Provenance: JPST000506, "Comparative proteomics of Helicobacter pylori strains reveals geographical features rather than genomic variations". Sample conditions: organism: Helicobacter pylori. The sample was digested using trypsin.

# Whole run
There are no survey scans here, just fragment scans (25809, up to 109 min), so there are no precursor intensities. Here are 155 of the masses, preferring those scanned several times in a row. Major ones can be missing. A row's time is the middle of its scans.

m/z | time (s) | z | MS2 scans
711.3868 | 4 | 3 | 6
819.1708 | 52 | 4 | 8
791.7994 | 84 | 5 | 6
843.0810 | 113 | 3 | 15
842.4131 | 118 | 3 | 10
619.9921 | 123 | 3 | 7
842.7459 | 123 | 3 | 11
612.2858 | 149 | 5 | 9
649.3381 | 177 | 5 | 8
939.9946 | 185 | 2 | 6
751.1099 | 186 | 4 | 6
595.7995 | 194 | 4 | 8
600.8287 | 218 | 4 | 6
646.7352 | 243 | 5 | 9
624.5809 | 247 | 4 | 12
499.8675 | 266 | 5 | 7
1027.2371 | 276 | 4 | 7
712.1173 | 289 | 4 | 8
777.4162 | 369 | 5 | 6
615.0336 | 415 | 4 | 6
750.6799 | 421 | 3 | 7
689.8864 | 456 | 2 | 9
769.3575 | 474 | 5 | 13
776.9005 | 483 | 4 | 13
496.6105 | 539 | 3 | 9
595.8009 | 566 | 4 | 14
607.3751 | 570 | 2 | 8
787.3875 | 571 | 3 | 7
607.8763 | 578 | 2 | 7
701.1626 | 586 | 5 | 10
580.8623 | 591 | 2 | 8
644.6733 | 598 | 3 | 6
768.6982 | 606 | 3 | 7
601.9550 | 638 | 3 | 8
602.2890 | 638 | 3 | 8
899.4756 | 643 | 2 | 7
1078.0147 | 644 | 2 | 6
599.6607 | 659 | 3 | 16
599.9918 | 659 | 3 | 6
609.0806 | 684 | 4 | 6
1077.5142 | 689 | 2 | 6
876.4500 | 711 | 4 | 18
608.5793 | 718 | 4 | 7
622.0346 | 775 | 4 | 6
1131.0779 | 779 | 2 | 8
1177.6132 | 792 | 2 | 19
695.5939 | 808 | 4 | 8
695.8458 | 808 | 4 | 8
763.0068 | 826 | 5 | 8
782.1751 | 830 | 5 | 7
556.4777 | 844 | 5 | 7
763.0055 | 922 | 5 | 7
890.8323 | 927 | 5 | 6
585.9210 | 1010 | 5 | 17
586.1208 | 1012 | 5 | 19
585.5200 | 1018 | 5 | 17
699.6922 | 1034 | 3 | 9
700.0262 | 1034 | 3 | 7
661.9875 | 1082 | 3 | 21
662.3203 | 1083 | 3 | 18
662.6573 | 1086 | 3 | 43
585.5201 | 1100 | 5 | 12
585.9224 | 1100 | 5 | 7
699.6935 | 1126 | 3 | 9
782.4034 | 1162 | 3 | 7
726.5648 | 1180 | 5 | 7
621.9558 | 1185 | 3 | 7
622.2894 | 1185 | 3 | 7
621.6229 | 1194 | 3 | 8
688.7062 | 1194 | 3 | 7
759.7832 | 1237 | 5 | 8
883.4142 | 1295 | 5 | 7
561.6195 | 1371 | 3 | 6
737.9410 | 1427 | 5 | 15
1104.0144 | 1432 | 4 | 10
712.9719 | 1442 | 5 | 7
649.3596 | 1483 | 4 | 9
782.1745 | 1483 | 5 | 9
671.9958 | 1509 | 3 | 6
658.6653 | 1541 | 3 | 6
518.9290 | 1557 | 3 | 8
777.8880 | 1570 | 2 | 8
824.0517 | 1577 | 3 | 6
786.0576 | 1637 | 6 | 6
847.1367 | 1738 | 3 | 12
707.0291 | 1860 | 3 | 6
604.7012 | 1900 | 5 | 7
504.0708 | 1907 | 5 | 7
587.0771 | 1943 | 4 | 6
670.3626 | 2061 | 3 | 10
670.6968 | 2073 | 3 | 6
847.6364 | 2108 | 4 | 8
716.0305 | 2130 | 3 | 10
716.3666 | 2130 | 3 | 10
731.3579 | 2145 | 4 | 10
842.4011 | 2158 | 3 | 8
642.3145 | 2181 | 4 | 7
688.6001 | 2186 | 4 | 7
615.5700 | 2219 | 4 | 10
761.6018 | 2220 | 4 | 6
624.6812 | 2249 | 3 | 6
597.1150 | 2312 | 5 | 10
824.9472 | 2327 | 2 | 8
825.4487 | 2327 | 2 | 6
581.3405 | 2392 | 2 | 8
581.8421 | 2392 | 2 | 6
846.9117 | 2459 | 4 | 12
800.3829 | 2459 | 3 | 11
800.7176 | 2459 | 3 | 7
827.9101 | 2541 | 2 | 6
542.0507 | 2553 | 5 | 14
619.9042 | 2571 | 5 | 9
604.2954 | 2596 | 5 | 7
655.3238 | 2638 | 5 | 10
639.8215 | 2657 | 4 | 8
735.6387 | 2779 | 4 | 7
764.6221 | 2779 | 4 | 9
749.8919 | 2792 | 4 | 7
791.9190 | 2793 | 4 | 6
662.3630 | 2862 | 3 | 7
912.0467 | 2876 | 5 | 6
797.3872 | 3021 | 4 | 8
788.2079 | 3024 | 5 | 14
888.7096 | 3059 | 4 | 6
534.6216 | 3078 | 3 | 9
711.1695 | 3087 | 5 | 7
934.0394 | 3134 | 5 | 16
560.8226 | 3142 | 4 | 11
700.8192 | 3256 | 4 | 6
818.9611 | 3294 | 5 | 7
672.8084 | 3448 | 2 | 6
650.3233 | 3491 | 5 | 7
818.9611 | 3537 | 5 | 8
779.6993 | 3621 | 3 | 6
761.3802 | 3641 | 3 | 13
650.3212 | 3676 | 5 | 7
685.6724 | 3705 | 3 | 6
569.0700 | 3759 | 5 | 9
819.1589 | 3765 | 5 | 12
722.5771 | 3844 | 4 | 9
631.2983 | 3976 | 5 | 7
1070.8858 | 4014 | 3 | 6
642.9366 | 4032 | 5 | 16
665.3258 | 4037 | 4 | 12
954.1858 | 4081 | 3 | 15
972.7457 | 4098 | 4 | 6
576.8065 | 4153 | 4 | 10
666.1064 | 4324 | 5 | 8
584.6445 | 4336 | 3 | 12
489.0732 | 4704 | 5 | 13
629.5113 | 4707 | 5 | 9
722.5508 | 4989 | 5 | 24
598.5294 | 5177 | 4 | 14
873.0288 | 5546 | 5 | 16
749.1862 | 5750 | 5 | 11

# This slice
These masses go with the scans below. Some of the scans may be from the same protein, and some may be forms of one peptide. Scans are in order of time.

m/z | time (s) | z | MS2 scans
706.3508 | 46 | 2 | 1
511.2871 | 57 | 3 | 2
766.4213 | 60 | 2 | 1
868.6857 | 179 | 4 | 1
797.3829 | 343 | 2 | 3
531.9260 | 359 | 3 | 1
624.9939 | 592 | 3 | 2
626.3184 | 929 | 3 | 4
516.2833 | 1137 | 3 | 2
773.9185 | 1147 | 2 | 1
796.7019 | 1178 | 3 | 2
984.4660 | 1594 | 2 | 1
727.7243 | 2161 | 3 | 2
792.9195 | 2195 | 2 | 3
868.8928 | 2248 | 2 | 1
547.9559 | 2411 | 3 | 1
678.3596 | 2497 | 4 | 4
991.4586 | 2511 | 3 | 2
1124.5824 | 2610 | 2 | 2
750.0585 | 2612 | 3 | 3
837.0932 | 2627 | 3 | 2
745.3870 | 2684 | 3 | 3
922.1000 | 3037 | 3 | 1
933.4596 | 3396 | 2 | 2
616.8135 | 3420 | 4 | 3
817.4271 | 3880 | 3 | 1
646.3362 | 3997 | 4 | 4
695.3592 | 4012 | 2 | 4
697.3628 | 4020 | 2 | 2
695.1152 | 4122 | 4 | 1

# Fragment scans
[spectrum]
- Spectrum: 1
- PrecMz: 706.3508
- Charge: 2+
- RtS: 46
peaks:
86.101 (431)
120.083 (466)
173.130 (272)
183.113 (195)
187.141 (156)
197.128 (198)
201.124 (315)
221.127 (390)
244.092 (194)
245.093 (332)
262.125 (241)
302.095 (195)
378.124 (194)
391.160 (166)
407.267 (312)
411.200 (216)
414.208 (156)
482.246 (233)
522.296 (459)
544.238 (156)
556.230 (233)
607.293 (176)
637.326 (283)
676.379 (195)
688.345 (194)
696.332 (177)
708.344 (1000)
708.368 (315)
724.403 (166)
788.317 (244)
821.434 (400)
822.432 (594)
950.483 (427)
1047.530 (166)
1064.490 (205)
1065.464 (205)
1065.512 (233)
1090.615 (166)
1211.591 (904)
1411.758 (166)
Candidate: VTFNEIADDFLK
Probability correct: 0.99
Peak labels:
- 407.267: y3
- 522.296: y4
- 637.326: y5
- 708.368: y6
- 821.434: y7
- 950.483: y8
- 1211.591: y10
- 201.124: b2
- 183.113: b2-H2O
- 173.130: a2
- 391.160: internal FNE
- 120.083: immonium F

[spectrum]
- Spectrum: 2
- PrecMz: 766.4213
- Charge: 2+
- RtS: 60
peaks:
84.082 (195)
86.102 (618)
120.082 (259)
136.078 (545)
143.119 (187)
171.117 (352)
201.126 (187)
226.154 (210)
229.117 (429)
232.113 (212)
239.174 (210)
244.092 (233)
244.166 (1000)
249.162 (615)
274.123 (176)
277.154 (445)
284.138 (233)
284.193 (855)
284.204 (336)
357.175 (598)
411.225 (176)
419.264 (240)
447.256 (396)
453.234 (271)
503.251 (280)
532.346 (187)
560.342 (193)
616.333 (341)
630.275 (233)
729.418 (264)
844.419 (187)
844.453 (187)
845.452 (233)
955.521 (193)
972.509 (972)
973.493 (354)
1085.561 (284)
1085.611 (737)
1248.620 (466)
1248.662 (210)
Candidate: GLLYLQDILC(cam)VPK
Probability correct: 0.99
Peak labels:
- 244.166: y2
- 503.251: y4
- 729.418: y6
- 844.453: y7
- 972.509: y8
- 1085.611: y9
- 1248.662: y10
- 284.193: b3
- 447.256: b4
- 560.342: b5
- 226.154: y2-H2O
- 616.333: y10-NH3^2+
- 143.119: a2
- 419.264: a4
- 532.346: a5
- 229.117: internal DI
- 244.092: internal QD
- 277.154: internal LY
- 357.175: internal LQD
- 136.078: immonium Y

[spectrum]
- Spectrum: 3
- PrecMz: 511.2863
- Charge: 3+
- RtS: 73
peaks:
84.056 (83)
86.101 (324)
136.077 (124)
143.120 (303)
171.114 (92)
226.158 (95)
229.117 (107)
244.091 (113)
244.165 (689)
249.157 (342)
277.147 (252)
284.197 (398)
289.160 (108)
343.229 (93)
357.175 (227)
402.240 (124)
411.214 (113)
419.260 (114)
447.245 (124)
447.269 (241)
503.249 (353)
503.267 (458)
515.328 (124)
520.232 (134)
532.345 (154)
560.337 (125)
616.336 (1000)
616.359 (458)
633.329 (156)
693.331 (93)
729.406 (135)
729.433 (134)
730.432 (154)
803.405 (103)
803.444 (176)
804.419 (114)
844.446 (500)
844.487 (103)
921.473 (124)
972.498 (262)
Same neutral mass as scan 2, at another charge and at about the same time. The peaks in common include that scan's b3, b5, y2, y6 and y7.
Candidate: GLLYLQDILC(cam)VPK
Probability correct: 0.99
Peak labels:
- 244.165: y2
- 343.229: y3
- 503.267: y4
- 616.359: y5
- 729.433: y6
- 844.446: y7
- 171.114: b2
- 284.197: b3
- 447.269: b4
- 560.337: b5
- 803.444: b7
- 729.406: y12-NH3^2+
- 143.120: a2
- 229.117: internal DI
- 244.091: internal QD
- 357.175: internal LQD
- 136.077: immonium Y

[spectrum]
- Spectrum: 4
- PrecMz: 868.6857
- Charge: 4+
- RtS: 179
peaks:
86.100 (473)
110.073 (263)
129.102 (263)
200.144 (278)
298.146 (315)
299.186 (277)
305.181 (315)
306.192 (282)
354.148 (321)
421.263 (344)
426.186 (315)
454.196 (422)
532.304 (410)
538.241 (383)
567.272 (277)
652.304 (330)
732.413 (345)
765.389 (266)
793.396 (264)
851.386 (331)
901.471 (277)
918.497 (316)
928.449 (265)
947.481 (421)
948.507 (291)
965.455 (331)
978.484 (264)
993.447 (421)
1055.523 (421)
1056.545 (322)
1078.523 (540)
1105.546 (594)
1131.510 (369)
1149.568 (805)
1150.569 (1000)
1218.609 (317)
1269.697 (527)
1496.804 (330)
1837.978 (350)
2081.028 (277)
Candidate: GVENIHNSINALQQDVQDNLTIADHSLQVSAK
Probability correct: 0.90
Peak labels:
- 305.181: y3
- 532.304: y5
- 732.413: y7
- 1269.697: y12
- 1496.804: y14
- 1105.546: y20^2+
- 851.386: b8
- 1078.523: b10
- 1149.568: b11
- 1056.545: b29^3+
- 129.102: a2
- 110.073: immonium H
- 1150.569: b11 iso1

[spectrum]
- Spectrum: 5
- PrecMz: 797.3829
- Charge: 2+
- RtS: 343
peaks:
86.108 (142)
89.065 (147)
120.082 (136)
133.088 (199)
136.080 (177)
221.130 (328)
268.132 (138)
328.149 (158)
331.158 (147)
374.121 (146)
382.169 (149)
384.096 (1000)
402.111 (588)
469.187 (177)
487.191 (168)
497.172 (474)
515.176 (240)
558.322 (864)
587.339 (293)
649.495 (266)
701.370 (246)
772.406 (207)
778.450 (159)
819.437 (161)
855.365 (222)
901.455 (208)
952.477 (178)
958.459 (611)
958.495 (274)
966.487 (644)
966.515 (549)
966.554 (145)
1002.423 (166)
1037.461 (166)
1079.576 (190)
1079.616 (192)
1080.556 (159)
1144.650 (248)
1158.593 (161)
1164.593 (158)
Candidate: C(cam)GN(-nh3)SLIFNFPLNSK
Probability correct: 0.40
Peak labels:
- 558.322: y5
- 819.437: y7
- 966.515: y8
- 1079.576: y9
- 402.111: b4
- 331.158: y3-NH3
- 384.096: b4-H2O
- 497.172: b5-H2O
- 120.082: immonium F

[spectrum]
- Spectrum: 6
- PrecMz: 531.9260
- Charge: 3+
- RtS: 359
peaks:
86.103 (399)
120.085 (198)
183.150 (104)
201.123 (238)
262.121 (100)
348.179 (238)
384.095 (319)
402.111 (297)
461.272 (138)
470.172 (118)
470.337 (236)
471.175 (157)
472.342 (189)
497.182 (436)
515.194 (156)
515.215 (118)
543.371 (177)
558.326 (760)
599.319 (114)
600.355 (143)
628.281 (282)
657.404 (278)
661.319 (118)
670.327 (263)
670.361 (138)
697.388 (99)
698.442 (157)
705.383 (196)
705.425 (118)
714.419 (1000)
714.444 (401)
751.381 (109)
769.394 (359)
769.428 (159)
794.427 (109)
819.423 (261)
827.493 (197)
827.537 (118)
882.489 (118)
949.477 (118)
Candidate: C(pyrocam)GNSLIFNFPLNSK
Probability correct: 0.70
Peak labels:
- 461.272: y4
- 558.326: y5
- 705.383: y6
- 819.423: y7
- 697.388: y12^2+
- 402.111: b4
- 515.194: b5
- 628.281: b6
- 949.477: y8-NH3
- 384.095: b4-H2O
- 497.182: b5-H2O

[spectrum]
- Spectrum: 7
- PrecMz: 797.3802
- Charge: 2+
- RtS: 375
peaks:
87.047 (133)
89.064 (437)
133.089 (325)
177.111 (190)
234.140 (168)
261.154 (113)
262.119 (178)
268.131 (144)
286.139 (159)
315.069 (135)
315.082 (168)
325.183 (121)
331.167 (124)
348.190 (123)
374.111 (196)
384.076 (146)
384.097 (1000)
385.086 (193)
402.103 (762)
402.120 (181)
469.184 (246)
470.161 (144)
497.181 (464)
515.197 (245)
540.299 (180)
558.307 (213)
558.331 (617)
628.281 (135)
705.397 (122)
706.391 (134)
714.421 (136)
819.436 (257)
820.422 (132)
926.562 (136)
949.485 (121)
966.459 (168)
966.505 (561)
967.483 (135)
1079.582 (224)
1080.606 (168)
Candidate: C(pyrocam)GNSLIFNFPLNSK
Probability correct: 0.70
Peak labels:
- 348.190: y3
- 558.331: y5
- 705.397: y6
- 819.436: y7
- 966.505: y8
- 1079.582: y9
- 540.299: y9^2+
- 315.082: b3
- 402.103: b4
- 515.197: b5
- 628.281: b6
- 331.167: y3-NH3
- 949.485: y8-NH3
- 384.097: b4-H2O
- 385.086: b4-NH3
- 497.181: b5-H2O
- 262.119: internal FN

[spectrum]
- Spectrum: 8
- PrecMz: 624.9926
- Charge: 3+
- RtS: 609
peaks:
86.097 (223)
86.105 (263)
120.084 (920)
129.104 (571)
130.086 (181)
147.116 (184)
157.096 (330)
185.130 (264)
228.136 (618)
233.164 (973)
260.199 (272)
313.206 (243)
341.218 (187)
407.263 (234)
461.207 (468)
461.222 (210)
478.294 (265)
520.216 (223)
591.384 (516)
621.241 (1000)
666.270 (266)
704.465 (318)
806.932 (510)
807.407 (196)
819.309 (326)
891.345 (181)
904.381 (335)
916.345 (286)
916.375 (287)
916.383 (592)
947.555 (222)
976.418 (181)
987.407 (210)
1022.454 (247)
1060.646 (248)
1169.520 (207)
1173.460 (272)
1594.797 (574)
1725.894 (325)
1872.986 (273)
Candidate: FLENGHDLNELLAFIK
Probability correct: 0.99
Peak labels:
- 147.116: y1
- 260.199: y2
- 407.263: y3
- 478.294: y4
- 591.384: y5
- 704.465: y6
- 947.555: y8
- 1060.646: y9
- 806.932: y14^2+
- 1725.894: y15
- 1169.520: b10
- 807.407: b14^2+
- 130.086: y1-NH3
- 1594.797: y14-H2O
- 1022.454: b9-H2O
- 233.164: a2
- 1872.986: precursor
- 185.130: internal LA
- 228.136: internal LN
- 86.097: immonium L/I
- 120.084: immonium F

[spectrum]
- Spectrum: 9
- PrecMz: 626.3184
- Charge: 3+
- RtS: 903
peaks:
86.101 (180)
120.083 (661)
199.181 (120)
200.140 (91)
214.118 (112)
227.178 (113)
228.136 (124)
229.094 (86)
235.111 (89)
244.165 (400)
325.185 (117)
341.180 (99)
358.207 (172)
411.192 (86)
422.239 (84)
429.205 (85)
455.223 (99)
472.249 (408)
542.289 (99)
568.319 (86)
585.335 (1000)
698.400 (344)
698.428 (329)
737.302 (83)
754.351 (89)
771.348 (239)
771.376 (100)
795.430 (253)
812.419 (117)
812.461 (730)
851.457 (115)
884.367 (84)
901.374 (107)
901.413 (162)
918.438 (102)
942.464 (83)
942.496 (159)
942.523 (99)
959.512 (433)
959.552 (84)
Candidate: VNNTLNDFFNLLNNPK
Probability correct: 0.99
Peak labels:
- 244.165: y2
- 358.207: y3
- 472.249: y4
- 585.335: y5
- 698.428: y6
- 812.461: y7
- 959.512: y8
- 214.118: b2
- 429.205: b4
- 542.289: b5
- 771.376: b7
- 918.438: b8
- 341.180: y3-NH3
- 455.223: y4-NH3
- 568.319: y5-NH3
- 795.430: y7-NH3
- 942.496: y8-NH3
- 411.192: b4-H2O
- 901.413: b8-NH3
- 200.140: internal LN-CO
- 228.136: internal LN
- 229.094: internal NN
- 120.083: immonium F

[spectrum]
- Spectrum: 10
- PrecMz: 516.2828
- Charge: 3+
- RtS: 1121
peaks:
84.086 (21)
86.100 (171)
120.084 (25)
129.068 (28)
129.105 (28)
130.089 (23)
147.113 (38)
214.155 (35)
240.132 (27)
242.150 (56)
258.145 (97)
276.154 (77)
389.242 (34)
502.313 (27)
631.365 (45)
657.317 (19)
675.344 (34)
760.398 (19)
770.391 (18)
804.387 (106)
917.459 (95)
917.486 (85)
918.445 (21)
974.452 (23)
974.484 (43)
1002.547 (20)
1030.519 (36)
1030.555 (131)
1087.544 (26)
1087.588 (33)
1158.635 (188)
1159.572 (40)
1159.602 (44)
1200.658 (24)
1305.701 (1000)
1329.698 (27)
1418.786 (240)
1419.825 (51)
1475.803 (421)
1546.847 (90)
Candidate: AGIFERLEELIEK
Probability correct: 0.99
Peak labels:
- 147.113: y1
- 276.154: y2
- 389.242: y3
- 631.365: y5
- 760.398: y6
- 1305.701: y10
- 1418.786: y11
- 1475.803: y12
- 129.068: b2
- 242.150: b3
- 1158.635: b10
- 130.089: y1-NH3
- 258.145: y2-H2O
- 214.155: a3
- 1546.847: precursor

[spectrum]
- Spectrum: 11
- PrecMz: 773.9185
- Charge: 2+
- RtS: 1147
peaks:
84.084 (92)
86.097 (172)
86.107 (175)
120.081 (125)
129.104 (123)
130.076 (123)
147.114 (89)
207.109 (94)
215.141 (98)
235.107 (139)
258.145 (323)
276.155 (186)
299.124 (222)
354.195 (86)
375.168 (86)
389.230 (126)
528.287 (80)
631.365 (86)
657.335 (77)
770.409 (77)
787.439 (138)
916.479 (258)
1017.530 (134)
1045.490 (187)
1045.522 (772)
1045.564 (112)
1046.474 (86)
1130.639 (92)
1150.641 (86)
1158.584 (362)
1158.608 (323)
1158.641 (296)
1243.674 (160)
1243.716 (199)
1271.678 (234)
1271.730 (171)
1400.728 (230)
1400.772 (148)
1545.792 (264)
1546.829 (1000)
Same neutral mass as scan 10, in a different charge state and at about the same time. Shared peaks include scan 10's y1, y2 and y5.
Candidate: AGIFERLEELIEK
Probability correct: 0.98
Peak labels:
- 147.114: y1
- 276.155: y2
- 389.230: y3
- 631.365: y5
- 1158.641: y9
- 787.439: b7
- 916.479: b8
- 1045.522: b9
- 1158.608: b10
- 1271.678: b11
- 1400.728: b12
- 258.145: y2-H2O
- 1400.772: y11-H2O
- 657.335: b6-NH3
- 770.409: b7-NH3
- 1017.530: a9
- 1546.829: precursor
- 86.097: immonium L/I
- 120.081: immonium F

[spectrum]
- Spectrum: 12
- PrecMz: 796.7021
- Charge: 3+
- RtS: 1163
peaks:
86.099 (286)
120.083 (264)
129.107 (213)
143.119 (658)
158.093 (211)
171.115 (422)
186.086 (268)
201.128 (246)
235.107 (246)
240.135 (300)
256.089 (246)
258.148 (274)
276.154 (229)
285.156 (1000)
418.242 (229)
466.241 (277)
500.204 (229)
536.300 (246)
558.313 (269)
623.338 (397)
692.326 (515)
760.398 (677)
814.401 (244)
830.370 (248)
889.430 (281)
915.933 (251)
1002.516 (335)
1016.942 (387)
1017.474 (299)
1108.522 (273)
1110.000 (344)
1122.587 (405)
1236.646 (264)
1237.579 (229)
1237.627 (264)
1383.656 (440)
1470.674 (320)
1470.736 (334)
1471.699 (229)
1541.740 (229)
Candidate: AVNASDGMTASFSFLEHSFLEK
Probability correct: 0.99
Peak labels:
- 276.154: y2
- 536.300: y4
- 623.338: y5
- 760.398: y6
- 889.430: y7
- 1002.516: y8
- 1236.646: y10
- 1470.736: y12
- 1541.740: y13
- 915.933: y16^2+
- 171.115: b2
- 285.156: b3
- 258.148: y2-H2O
- 143.119: a2
- 158.093: internal NA-CO
- 186.086: internal NA
- 235.107: internal SF
- 86.099: immonium L/I
- 120.083: immonium F

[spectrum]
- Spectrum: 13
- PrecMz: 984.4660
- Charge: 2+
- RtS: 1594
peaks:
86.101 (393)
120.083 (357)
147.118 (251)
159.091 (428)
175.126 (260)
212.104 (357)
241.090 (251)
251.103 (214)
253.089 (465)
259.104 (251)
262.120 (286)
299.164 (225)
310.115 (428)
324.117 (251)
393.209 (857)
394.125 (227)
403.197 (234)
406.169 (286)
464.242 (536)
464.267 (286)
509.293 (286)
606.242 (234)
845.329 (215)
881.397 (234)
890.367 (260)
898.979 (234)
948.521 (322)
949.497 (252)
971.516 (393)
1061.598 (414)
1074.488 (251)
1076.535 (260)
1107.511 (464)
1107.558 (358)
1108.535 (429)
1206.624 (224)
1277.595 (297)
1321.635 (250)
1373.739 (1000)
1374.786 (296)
Candidate: unassigned

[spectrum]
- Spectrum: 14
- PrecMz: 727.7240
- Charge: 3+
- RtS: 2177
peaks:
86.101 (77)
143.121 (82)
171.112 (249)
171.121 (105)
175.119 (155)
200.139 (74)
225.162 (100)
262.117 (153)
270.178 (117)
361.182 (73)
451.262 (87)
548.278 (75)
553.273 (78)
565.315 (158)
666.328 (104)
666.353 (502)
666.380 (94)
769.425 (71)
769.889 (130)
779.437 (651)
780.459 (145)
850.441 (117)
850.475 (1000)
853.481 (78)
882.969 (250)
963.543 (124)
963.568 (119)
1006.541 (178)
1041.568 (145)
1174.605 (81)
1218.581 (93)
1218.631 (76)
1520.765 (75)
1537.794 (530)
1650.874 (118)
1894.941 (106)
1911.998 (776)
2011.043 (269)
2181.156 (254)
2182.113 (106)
Candidate: VAVFNLASSNELTISNFAKR
Probability correct: 0.90
Peak labels:
- 175.119: y1
- 1537.794: y14
- 1650.874: y15
- 882.969: y16^2+
- 1911.998: y17
- 2011.043: y18
- 1041.568: y19^2+
- 171.112: b2
- 270.178: b3
- 1520.765: y14-NH3
- 1894.941: y17-NH3
- 2181.156: precursor

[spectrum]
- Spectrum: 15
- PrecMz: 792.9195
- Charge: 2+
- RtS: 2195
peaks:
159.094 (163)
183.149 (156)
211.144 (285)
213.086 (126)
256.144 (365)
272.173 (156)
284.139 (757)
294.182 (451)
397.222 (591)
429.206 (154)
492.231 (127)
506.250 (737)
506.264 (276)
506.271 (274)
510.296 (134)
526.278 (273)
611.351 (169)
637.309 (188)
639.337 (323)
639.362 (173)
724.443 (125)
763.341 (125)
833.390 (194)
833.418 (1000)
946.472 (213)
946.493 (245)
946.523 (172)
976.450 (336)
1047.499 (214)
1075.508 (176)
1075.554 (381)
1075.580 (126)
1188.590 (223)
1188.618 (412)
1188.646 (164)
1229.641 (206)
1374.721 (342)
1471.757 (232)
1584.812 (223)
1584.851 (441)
Candidate: IPWIELPVMPDFK
Probability correct: 0.99
Peak labels:
- 294.182: y2
- 506.264: y4
- 637.309: y5
- 833.418: y7
- 946.493: y8
- 1075.554: y9
- 1188.646: y10
- 1374.721: y11
- 1471.757: y12
- 211.144: b2
- 397.222: b3
- 639.362: b5
- 183.149: a2
- 1584.851: precursor
- 213.086: internal PD
- 256.144: internal PW-CO
- 284.139: internal PW
- 159.094: immonium W

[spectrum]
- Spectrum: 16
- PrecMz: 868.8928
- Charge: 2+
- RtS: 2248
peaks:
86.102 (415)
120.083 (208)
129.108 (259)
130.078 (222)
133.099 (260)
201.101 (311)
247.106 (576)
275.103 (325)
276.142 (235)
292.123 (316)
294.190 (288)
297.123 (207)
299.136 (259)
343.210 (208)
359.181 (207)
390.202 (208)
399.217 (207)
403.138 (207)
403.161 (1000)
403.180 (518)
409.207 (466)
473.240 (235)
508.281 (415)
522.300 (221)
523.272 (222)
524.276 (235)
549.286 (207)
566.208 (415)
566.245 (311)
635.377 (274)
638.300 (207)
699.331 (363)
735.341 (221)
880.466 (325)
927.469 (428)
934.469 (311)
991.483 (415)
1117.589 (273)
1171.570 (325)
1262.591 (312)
Candidate: (pyro)-QYQYYQNMLLDFK
Probability correct: 0.99
Peak labels:
- 409.207: y3
- 522.300: y4
- 635.377: y5
- 880.466: y7
- 1171.570: y9
- 275.103: b2
- 403.161: b3
- 991.483: y8-NH3
- 247.106: a2
- 473.240: internal MLLD
- 120.083: immonium F

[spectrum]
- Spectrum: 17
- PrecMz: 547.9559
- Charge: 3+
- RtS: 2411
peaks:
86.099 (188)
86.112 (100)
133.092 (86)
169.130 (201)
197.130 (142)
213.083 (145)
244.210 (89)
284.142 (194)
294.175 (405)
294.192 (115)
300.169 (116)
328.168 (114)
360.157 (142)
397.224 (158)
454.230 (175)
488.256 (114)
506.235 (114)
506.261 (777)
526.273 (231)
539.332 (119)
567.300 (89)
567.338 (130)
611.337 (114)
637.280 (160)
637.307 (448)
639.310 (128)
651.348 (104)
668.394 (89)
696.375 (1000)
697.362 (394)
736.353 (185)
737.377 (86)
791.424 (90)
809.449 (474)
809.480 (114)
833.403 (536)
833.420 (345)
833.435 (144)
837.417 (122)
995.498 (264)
Candidate: (cam)-IPWIELPVMPDFK
Probability correct: 0.30
Peak labels:
- 506.261: y4
- 637.307: y5
- 833.420: y7
- 567.338: b4
- 696.375: b5
- 809.449: b6
- 488.256: y4-H2O
- 539.332: a4
- 328.168: internal PVM
- 360.157: internal PDF
- 397.224: internal PWI

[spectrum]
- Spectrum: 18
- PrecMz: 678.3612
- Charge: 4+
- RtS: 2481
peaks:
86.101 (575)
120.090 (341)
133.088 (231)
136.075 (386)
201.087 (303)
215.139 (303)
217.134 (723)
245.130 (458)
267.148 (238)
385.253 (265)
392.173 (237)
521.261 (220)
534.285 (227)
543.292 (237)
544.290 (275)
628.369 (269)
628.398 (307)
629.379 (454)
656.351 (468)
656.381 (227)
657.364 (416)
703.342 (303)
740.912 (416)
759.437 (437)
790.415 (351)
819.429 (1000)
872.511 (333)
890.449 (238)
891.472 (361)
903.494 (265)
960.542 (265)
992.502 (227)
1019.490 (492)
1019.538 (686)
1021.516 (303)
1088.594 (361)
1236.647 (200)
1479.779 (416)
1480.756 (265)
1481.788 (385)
Candidate: LRESGIYAEIVPFFESIENIQKK
Probability correct: 0.90
Peak labels:
- 759.437: y6
- 872.511: y7
- 1088.594: y9
- 1479.779: y12
- 543.292: b5
- 656.381: b6
- 819.429: b7
- 385.253: y3-H2O
- 1019.538: y17-NH3^2+
- 656.351: b12-NH3^2+
- 136.075: immonium Y

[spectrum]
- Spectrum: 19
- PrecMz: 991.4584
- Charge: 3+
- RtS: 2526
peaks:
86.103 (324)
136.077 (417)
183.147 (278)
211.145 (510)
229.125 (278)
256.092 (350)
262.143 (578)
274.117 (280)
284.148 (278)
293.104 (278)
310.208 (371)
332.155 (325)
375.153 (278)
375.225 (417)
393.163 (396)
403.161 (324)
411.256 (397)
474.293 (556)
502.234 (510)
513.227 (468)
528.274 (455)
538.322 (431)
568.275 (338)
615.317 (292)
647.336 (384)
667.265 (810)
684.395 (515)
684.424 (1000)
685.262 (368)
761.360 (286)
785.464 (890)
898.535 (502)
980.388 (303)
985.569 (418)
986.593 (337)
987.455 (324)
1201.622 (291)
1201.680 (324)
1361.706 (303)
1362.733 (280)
Candidate: EGSFYTPSFITSYMC(cam)SESITPIVLDK
Probability correct: 0.90
Peak labels:
- 262.143: y2
- 375.225: y3
- 474.293: y4
- 684.424: y6
- 785.464: y7
- 1201.680: y11
- 1361.706: y12
- 256.092: b3-H2O
- 403.161: b4-H2O
- 667.265: b6-H2O
- 538.322: internal PIVLD
- 136.077: immonium Y

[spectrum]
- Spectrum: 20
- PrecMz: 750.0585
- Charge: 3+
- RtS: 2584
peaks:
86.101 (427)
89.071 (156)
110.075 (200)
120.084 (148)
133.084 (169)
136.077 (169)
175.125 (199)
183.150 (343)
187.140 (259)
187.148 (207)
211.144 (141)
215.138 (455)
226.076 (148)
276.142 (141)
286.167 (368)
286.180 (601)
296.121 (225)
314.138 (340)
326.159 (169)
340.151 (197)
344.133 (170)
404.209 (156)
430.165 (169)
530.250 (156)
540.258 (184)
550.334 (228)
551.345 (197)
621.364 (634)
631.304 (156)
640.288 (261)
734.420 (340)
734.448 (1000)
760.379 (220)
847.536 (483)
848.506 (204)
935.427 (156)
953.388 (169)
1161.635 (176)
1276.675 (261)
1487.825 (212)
Candidate: TLAYPTDPLDENAIIALVYR
Probability correct: 0.90
Peak labels:
- 550.334: y4
- 621.364: y5
- 734.448: y6
- 847.536: y7
- 1161.635: y10
- 1276.675: y11
- 215.138: b2
- 286.180: b3
- 187.140: a2
- 640.288: internal PLDENA
- 136.077: immonium Y

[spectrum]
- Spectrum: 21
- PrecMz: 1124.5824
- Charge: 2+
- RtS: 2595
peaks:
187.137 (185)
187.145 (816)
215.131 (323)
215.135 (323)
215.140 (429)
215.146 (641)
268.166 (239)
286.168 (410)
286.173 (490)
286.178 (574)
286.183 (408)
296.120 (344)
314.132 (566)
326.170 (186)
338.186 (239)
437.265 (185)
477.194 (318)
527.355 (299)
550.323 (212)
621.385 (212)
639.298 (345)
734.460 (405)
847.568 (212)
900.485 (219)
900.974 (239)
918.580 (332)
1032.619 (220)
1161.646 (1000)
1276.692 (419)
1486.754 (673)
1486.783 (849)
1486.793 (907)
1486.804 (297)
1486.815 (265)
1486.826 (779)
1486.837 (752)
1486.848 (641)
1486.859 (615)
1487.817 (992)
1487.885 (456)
Same neutral mass as scan 20, at another charge and at about the same time. The peaks in common include that scan's b2, b3, y6, y10 and y11.
Candidate: TLAYPTDPLDENAIIALVYR
Probability correct: 0.99
Peak labels:
- 338.186: y2
- 734.460: y6
- 918.580: y8
- 1032.619: y9
- 1161.646: y10
- 1276.692: y11
- 1486.826: y13
- 900.485: y16^2+
- 215.140: b2
- 286.178: b3
- 268.166: b3-H2O
- 187.145: a2
- 326.170: internal DPL
- 639.298: internal PTDPLD

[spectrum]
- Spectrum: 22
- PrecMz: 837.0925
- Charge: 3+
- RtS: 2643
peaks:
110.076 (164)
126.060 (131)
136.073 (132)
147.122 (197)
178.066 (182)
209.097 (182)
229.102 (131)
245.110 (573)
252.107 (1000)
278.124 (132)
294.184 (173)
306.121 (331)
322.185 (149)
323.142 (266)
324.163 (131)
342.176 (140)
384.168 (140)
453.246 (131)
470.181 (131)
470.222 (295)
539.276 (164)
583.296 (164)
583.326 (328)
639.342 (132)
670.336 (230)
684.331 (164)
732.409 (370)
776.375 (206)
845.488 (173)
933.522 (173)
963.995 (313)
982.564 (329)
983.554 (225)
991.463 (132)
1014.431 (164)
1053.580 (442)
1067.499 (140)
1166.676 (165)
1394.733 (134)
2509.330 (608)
Candidate: (cam)-GHAFLSQTDTEVIAHLLEETLK
Probability correct: 0.20
Other candidates: GH(cam)AFLSQTDTEVIAHLLEETLK - 0.15
Peak labels, assuming the first:
- 732.409: y6
- 845.488: y7
- 982.564: y8
- 1053.580: y9
- 1166.676: y10
- 963.995: y17^2+
- 252.107: b2
- 323.142: b3
- 470.222: b4
- 583.296: b5
- 670.336: b6
- 322.185: internal IAH

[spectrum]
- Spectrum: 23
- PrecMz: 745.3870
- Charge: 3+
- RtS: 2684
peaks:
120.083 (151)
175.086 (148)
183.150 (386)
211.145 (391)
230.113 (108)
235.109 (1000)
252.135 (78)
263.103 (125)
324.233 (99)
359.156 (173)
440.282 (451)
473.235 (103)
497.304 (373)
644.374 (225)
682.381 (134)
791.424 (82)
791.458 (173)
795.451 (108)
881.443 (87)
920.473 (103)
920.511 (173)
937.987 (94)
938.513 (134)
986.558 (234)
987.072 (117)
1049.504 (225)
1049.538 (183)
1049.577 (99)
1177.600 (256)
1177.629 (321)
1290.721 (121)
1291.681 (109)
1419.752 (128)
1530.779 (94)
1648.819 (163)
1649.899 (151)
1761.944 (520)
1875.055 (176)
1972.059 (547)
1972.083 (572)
Candidate: AAILSEETEIQEKDLFLER
Probability correct: 0.75
Peak labels:
- 920.511: y7
- 1049.577: y8
- 1177.629: y9
- 1290.721: y10
- 1419.752: y11
- 881.443: y14-NH3^2+
- 120.083: immonium F

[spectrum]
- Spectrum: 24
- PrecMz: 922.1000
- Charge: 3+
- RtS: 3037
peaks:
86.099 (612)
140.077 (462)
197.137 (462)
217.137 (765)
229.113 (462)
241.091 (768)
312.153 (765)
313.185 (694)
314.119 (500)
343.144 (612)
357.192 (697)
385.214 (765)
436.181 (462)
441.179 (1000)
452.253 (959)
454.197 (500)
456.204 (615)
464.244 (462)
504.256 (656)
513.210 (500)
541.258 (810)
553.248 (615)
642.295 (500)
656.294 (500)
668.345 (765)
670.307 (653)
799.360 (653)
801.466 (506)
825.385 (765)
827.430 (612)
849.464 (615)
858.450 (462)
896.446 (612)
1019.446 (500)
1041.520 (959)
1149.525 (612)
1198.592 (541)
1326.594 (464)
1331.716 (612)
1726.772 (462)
Candidate: no confident match

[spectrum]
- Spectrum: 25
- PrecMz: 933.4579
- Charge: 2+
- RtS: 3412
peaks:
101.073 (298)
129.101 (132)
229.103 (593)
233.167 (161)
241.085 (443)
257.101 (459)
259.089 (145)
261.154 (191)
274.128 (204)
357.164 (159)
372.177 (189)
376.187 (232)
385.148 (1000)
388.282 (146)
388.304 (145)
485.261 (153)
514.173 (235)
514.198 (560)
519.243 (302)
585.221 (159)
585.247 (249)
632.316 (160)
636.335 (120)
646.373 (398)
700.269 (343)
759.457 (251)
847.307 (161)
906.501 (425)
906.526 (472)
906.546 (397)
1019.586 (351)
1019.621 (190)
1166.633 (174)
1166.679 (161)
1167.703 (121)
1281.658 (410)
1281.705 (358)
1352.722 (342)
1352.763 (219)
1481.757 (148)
Candidate: C(cam)LQ(-nh3)EADFIFIEELKK
Probability correct: 0.75
Peak labels:
- 646.373: y5
- 759.457: y6
- 906.526: y7
- 1019.621: y8
- 1166.679: y9
- 1281.705: y10
- 1352.763: y11
- 385.148: b3
- 514.198: b4
- 700.269: b6
- 129.101: y1-H2O
- 357.164: a3
- 372.177: internal IEE
- 376.187: internal DFI
- 485.261: internal IEEL
- 519.243: internal FIEE

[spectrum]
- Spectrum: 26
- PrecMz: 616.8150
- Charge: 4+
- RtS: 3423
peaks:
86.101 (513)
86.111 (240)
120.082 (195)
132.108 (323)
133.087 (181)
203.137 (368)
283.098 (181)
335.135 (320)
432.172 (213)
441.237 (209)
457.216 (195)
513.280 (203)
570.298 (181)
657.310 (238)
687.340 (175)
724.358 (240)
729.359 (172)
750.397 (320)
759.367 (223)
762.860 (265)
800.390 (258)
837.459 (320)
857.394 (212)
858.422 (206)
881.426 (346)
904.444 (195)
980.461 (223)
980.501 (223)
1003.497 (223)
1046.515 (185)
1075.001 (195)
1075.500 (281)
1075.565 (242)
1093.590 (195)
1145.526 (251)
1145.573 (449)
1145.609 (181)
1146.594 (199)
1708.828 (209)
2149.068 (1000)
Candidate: NGYLYHGVVAAFAESLRENGIAL
Probability correct: 0.90
Peak labels:
- 203.137: y2
- 335.135: b3
- 1003.497: b9
- 1145.573: b11
- 1046.515: b19^2+
- 2149.068: b20
- 980.501: b18-H2O^2+
- 457.216: internal YHGV
- 513.280: internal LREN
- 120.082: immonium F

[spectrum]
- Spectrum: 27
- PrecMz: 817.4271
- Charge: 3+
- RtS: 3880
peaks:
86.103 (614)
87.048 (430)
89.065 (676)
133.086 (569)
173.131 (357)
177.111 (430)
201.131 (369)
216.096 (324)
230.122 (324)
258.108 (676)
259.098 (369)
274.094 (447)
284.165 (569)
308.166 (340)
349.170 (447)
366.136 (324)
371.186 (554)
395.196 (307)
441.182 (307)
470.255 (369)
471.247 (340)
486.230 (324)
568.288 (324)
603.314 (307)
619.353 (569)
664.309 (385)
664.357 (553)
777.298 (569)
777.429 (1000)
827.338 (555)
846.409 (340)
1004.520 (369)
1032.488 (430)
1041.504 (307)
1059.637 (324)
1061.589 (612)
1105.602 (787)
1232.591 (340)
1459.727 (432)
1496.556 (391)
Candidate: SLKN(deam)TTQSLEEITNIITTIDSK
Probability correct: 0.40
Other candidates: SLKNTTQ(deam)SLEEITNIITTIDSK - 0.15
Peak labels, assuming the first:
- 349.170: y3
- 777.429: y7
- 1105.602: y10
- 1232.591: b11

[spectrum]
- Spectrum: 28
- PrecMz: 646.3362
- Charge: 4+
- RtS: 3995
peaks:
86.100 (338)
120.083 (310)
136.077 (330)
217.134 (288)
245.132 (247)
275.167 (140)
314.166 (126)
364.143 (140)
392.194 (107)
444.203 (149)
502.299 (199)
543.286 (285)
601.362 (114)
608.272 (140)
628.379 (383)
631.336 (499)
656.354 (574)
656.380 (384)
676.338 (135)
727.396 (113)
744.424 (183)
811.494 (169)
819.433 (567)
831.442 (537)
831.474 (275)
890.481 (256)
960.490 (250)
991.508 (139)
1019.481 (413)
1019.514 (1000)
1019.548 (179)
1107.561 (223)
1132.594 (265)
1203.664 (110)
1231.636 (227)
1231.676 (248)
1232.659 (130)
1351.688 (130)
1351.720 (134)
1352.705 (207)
Compared with scan 18, the neutral mass is about 128.10 Da lighter. Recurring here: that scan's b5, b6 and b7. Moved by the same mass: scan 18's y6 to 631.336 (y5 here), y7 to 744.424 (y6 here), y9 to 960.490 (y8 here), y12 to 1351.688 (y11 here).
Candidate: LRESGIYAEIVPFFESIENIQK
Probability correct: 0.99
Peak labels:
- 275.167: y2
- 502.299: y4
- 631.336: y5
- 744.424: y6
- 831.442: y7
- 960.490: y8
- 1107.561: y9
- 1351.688: y11
- 676.338: y11^2+
- 543.286: b5
- 656.380: b6
- 819.433: b7
- 890.481: b8
- 1019.514: b9
- 1132.594: b10
- 1231.676: b11
- 727.396: y6-NH3
- 656.354: b12-NH3^2+
- 628.379: a6
- 1203.664: a11
- 392.194: internal PFF
- 444.203: internal SIEN
- 608.272: internal PFFES
- 120.083: immonium F
- 136.077: immonium Y

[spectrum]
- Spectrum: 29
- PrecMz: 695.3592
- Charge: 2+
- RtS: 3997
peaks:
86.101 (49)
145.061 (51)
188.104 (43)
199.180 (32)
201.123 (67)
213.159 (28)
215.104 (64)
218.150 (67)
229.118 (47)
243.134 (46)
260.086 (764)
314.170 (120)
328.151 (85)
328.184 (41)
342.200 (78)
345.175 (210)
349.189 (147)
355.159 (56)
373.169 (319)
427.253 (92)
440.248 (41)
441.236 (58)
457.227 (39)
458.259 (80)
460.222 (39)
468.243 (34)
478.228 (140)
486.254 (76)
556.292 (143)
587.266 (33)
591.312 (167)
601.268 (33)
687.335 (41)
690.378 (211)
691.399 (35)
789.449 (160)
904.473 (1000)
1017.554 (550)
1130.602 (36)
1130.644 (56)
Candidate: SGDLIDVVLEMAK
Probability correct: 0.99
Peak labels:
- 218.150: y2
- 349.189: y3
- 478.228: y4
- 591.312: y5
- 690.378: y6
- 789.449: y7
- 904.473: y8
- 1017.554: y9
- 1130.644: y10
- 145.061: b2
- 260.086: b3
- 373.169: b4
- 486.254: b5
- 601.268: b6
- 201.123: y2-NH3
- 460.222: y4-H2O
- 355.159: b4-H2O
- 468.243: b5-H2O
- 345.175: a4
- 458.259: a5
- 213.159: internal VL
- 229.118: internal DL
- 243.134: internal LE
- 314.170: internal DVV
- 328.184: internal IDV
- 342.200: internal DLI
- 427.253: internal IDVV
- 457.227: internal DLID

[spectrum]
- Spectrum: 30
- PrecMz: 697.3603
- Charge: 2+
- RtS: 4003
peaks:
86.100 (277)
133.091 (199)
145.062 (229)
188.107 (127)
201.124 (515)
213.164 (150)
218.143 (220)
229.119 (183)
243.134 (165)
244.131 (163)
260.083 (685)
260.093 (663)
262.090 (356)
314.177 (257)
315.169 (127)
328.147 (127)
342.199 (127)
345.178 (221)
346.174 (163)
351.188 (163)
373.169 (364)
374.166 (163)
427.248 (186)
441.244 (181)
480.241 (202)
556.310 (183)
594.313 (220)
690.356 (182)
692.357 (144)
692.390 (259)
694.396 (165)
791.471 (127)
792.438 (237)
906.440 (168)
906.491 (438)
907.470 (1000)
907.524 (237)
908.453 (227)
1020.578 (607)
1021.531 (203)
Candidate: unidentified

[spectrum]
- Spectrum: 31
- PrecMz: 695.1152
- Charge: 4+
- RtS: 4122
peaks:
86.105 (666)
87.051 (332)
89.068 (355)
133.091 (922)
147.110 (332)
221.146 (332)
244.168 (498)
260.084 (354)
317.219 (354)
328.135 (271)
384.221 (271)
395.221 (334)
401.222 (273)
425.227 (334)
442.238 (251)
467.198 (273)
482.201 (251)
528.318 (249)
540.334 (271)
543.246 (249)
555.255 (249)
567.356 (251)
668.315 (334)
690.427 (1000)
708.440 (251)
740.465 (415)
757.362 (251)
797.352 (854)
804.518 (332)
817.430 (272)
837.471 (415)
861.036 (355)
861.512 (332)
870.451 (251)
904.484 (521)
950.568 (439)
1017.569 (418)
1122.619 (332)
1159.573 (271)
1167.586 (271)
Candidate: LPGSSPEEMENNIVRPLELELLGLK
Probability correct: 0.60
Peak labels:
- 147.110: y1
- 317.219: y3
- 690.427: y12^2+
- 861.036: y15^2+
- 442.238: b5
- 668.315: b7
- 797.352: b8

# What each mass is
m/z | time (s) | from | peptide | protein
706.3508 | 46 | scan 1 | VTFNEIADDFLK | pgdA
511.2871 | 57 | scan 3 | GLLYLQDILC(cam)VPK | Replication initiation protein (A0AAW9KLT0)
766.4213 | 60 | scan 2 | GLLYLQDILC(cam)VPK | Replication initiation protein (A0AAW9KLT0)
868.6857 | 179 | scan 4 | GVENIHNSINALQQDVQDNLTIADHSLQVSAK | a variant or close relative of Methyl-accepting chemotaxis protein (TlpA) (A0A6F8EBP9)
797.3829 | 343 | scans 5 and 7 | C(pyrocam)GNSLIFNFPLNSK (uncertain) | a variant or close relative of site-specific DNA-methyltransferase (adenine-specific) (A0AAW8XEM9), if the peptide is right
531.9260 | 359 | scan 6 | C(pyrocam)GNSLIFNFPLNSK (uncertain) | a variant or close relative of site-specific DNA-methyltransferase (adenine-specific) (A0AAW8XEM9), if the peptide is right
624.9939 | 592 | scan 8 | FLENGHDLNELLAFIK | 3-deoxy-D-manno-octulosonic acid transferase (A0AAE7AT45)
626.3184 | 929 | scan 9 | VNNTLNDFFNLLNNPK | Methyl-accepting chemotaxis protein (TlpA) (A0A6F8EBP9)
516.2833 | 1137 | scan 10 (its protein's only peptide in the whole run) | AGIFERLEELIEK | NADH-ubiquinone oxidoreductase subunit E (A0A024C3Q2) (rests on one peptide)
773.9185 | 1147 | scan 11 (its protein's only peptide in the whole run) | AGIFERLEELIEK | NADH-ubiquinone oxidoreductase subunit E (A0A024C3Q2) (rests on one peptide)
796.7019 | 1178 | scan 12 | AVNASDGMTASFSFLEHSFLEK | guaA
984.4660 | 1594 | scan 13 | unlabelled | -
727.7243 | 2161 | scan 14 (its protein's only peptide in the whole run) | VAVFNLASSNELTISNFAKR | cagA (rests on one peptide)
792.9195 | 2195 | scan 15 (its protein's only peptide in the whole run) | IPWIELPVMPDFK | lepB (rests on one peptide)
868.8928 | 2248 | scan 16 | (pyro)-QYQYYQNMLLDFK | Restriction endonuclease subunit S (A0A438ZMH0)
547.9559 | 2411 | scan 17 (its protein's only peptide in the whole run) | (cam)-IPWIELPVMPDFK (only a guess) | lepB, if the peptide is right (rests on one peptide)
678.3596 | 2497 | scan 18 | LRESGIYAEIVPFFESIENIQKK | guaA
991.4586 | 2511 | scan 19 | EGSFYTPSFITSYMC(cam)SESITPIVLDK | site-specific DNA-methyltransferase (adenine-specific) (A0AAW8XEM9)
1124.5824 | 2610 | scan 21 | TLAYPTDPLDENAIIALVYR | Replication initiation protein (A0AAW9KLT0)
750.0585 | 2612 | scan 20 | TLAYPTDPLDENAIIALVYR | Replication initiation protein (A0AAW9KLT0)
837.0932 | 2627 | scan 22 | (cam)-GHAFLSQTDTEVIAHLLEETLK (only a guess) | glmS, if the peptide is right
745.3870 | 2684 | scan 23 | AAILSEETEIQEKDLFLER (uncertain) | a variant or close relative of Sigma-54-dependent Fis family transcriptional regulator (A0AAE7AQQ3), if the peptide is right
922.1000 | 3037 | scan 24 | unlabelled | -
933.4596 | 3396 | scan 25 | C(cam)LQ(-nh3)EADFIFIEELKK (uncertain) | guaA, if the peptide is right
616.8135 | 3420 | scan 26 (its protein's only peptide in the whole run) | NGYLYHGVVAAFAESLRENGIAL | rplR (rests on one peptide)
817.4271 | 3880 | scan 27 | SLKN(deam)TTQSLEEITNIITTIDSK (only a guess) | Methyl-accepting chemotaxis protein (TlpA) (A0A6F8EBP9), if the peptide is right
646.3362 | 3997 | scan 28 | LRESGIYAEIVPFFESIENIQK | guaA
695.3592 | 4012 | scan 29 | SGDLIDVVLEMAK | Universal stress global response regulator UspA (A0A024C2J2)
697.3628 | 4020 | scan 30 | unlabelled | -
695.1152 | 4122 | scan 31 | LPGSSPEEMENNIVRPLELELLGLK (uncertain) | CusA/CzcA family heavy metal efflux RND transporter (A0AAN1MWU2), if the peptide is right

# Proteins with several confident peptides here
- Scans 2, 3, 20 and 21: 2 peptides of Replication initiation protein (RGC63_08075, A0AAW9KLT0). These scans cover residues 93-105 and 186-205 of its 256 residues.
- Scans 4 and 9: 2 peptides of Methyl-accepting chemotaxis protein (TlpA) (A0A6F8EBP9) or of its close relatives. Scan 27 may belong here too.
- Scans 12, 18 and 28: 3 peptides of GMP synthase [glutamine-hydrolyzing] (guaA, A0ABD7CDR7). These scans cover residues 19-41 and 457-478 of its 508 residues. Scan 25 may belong here too.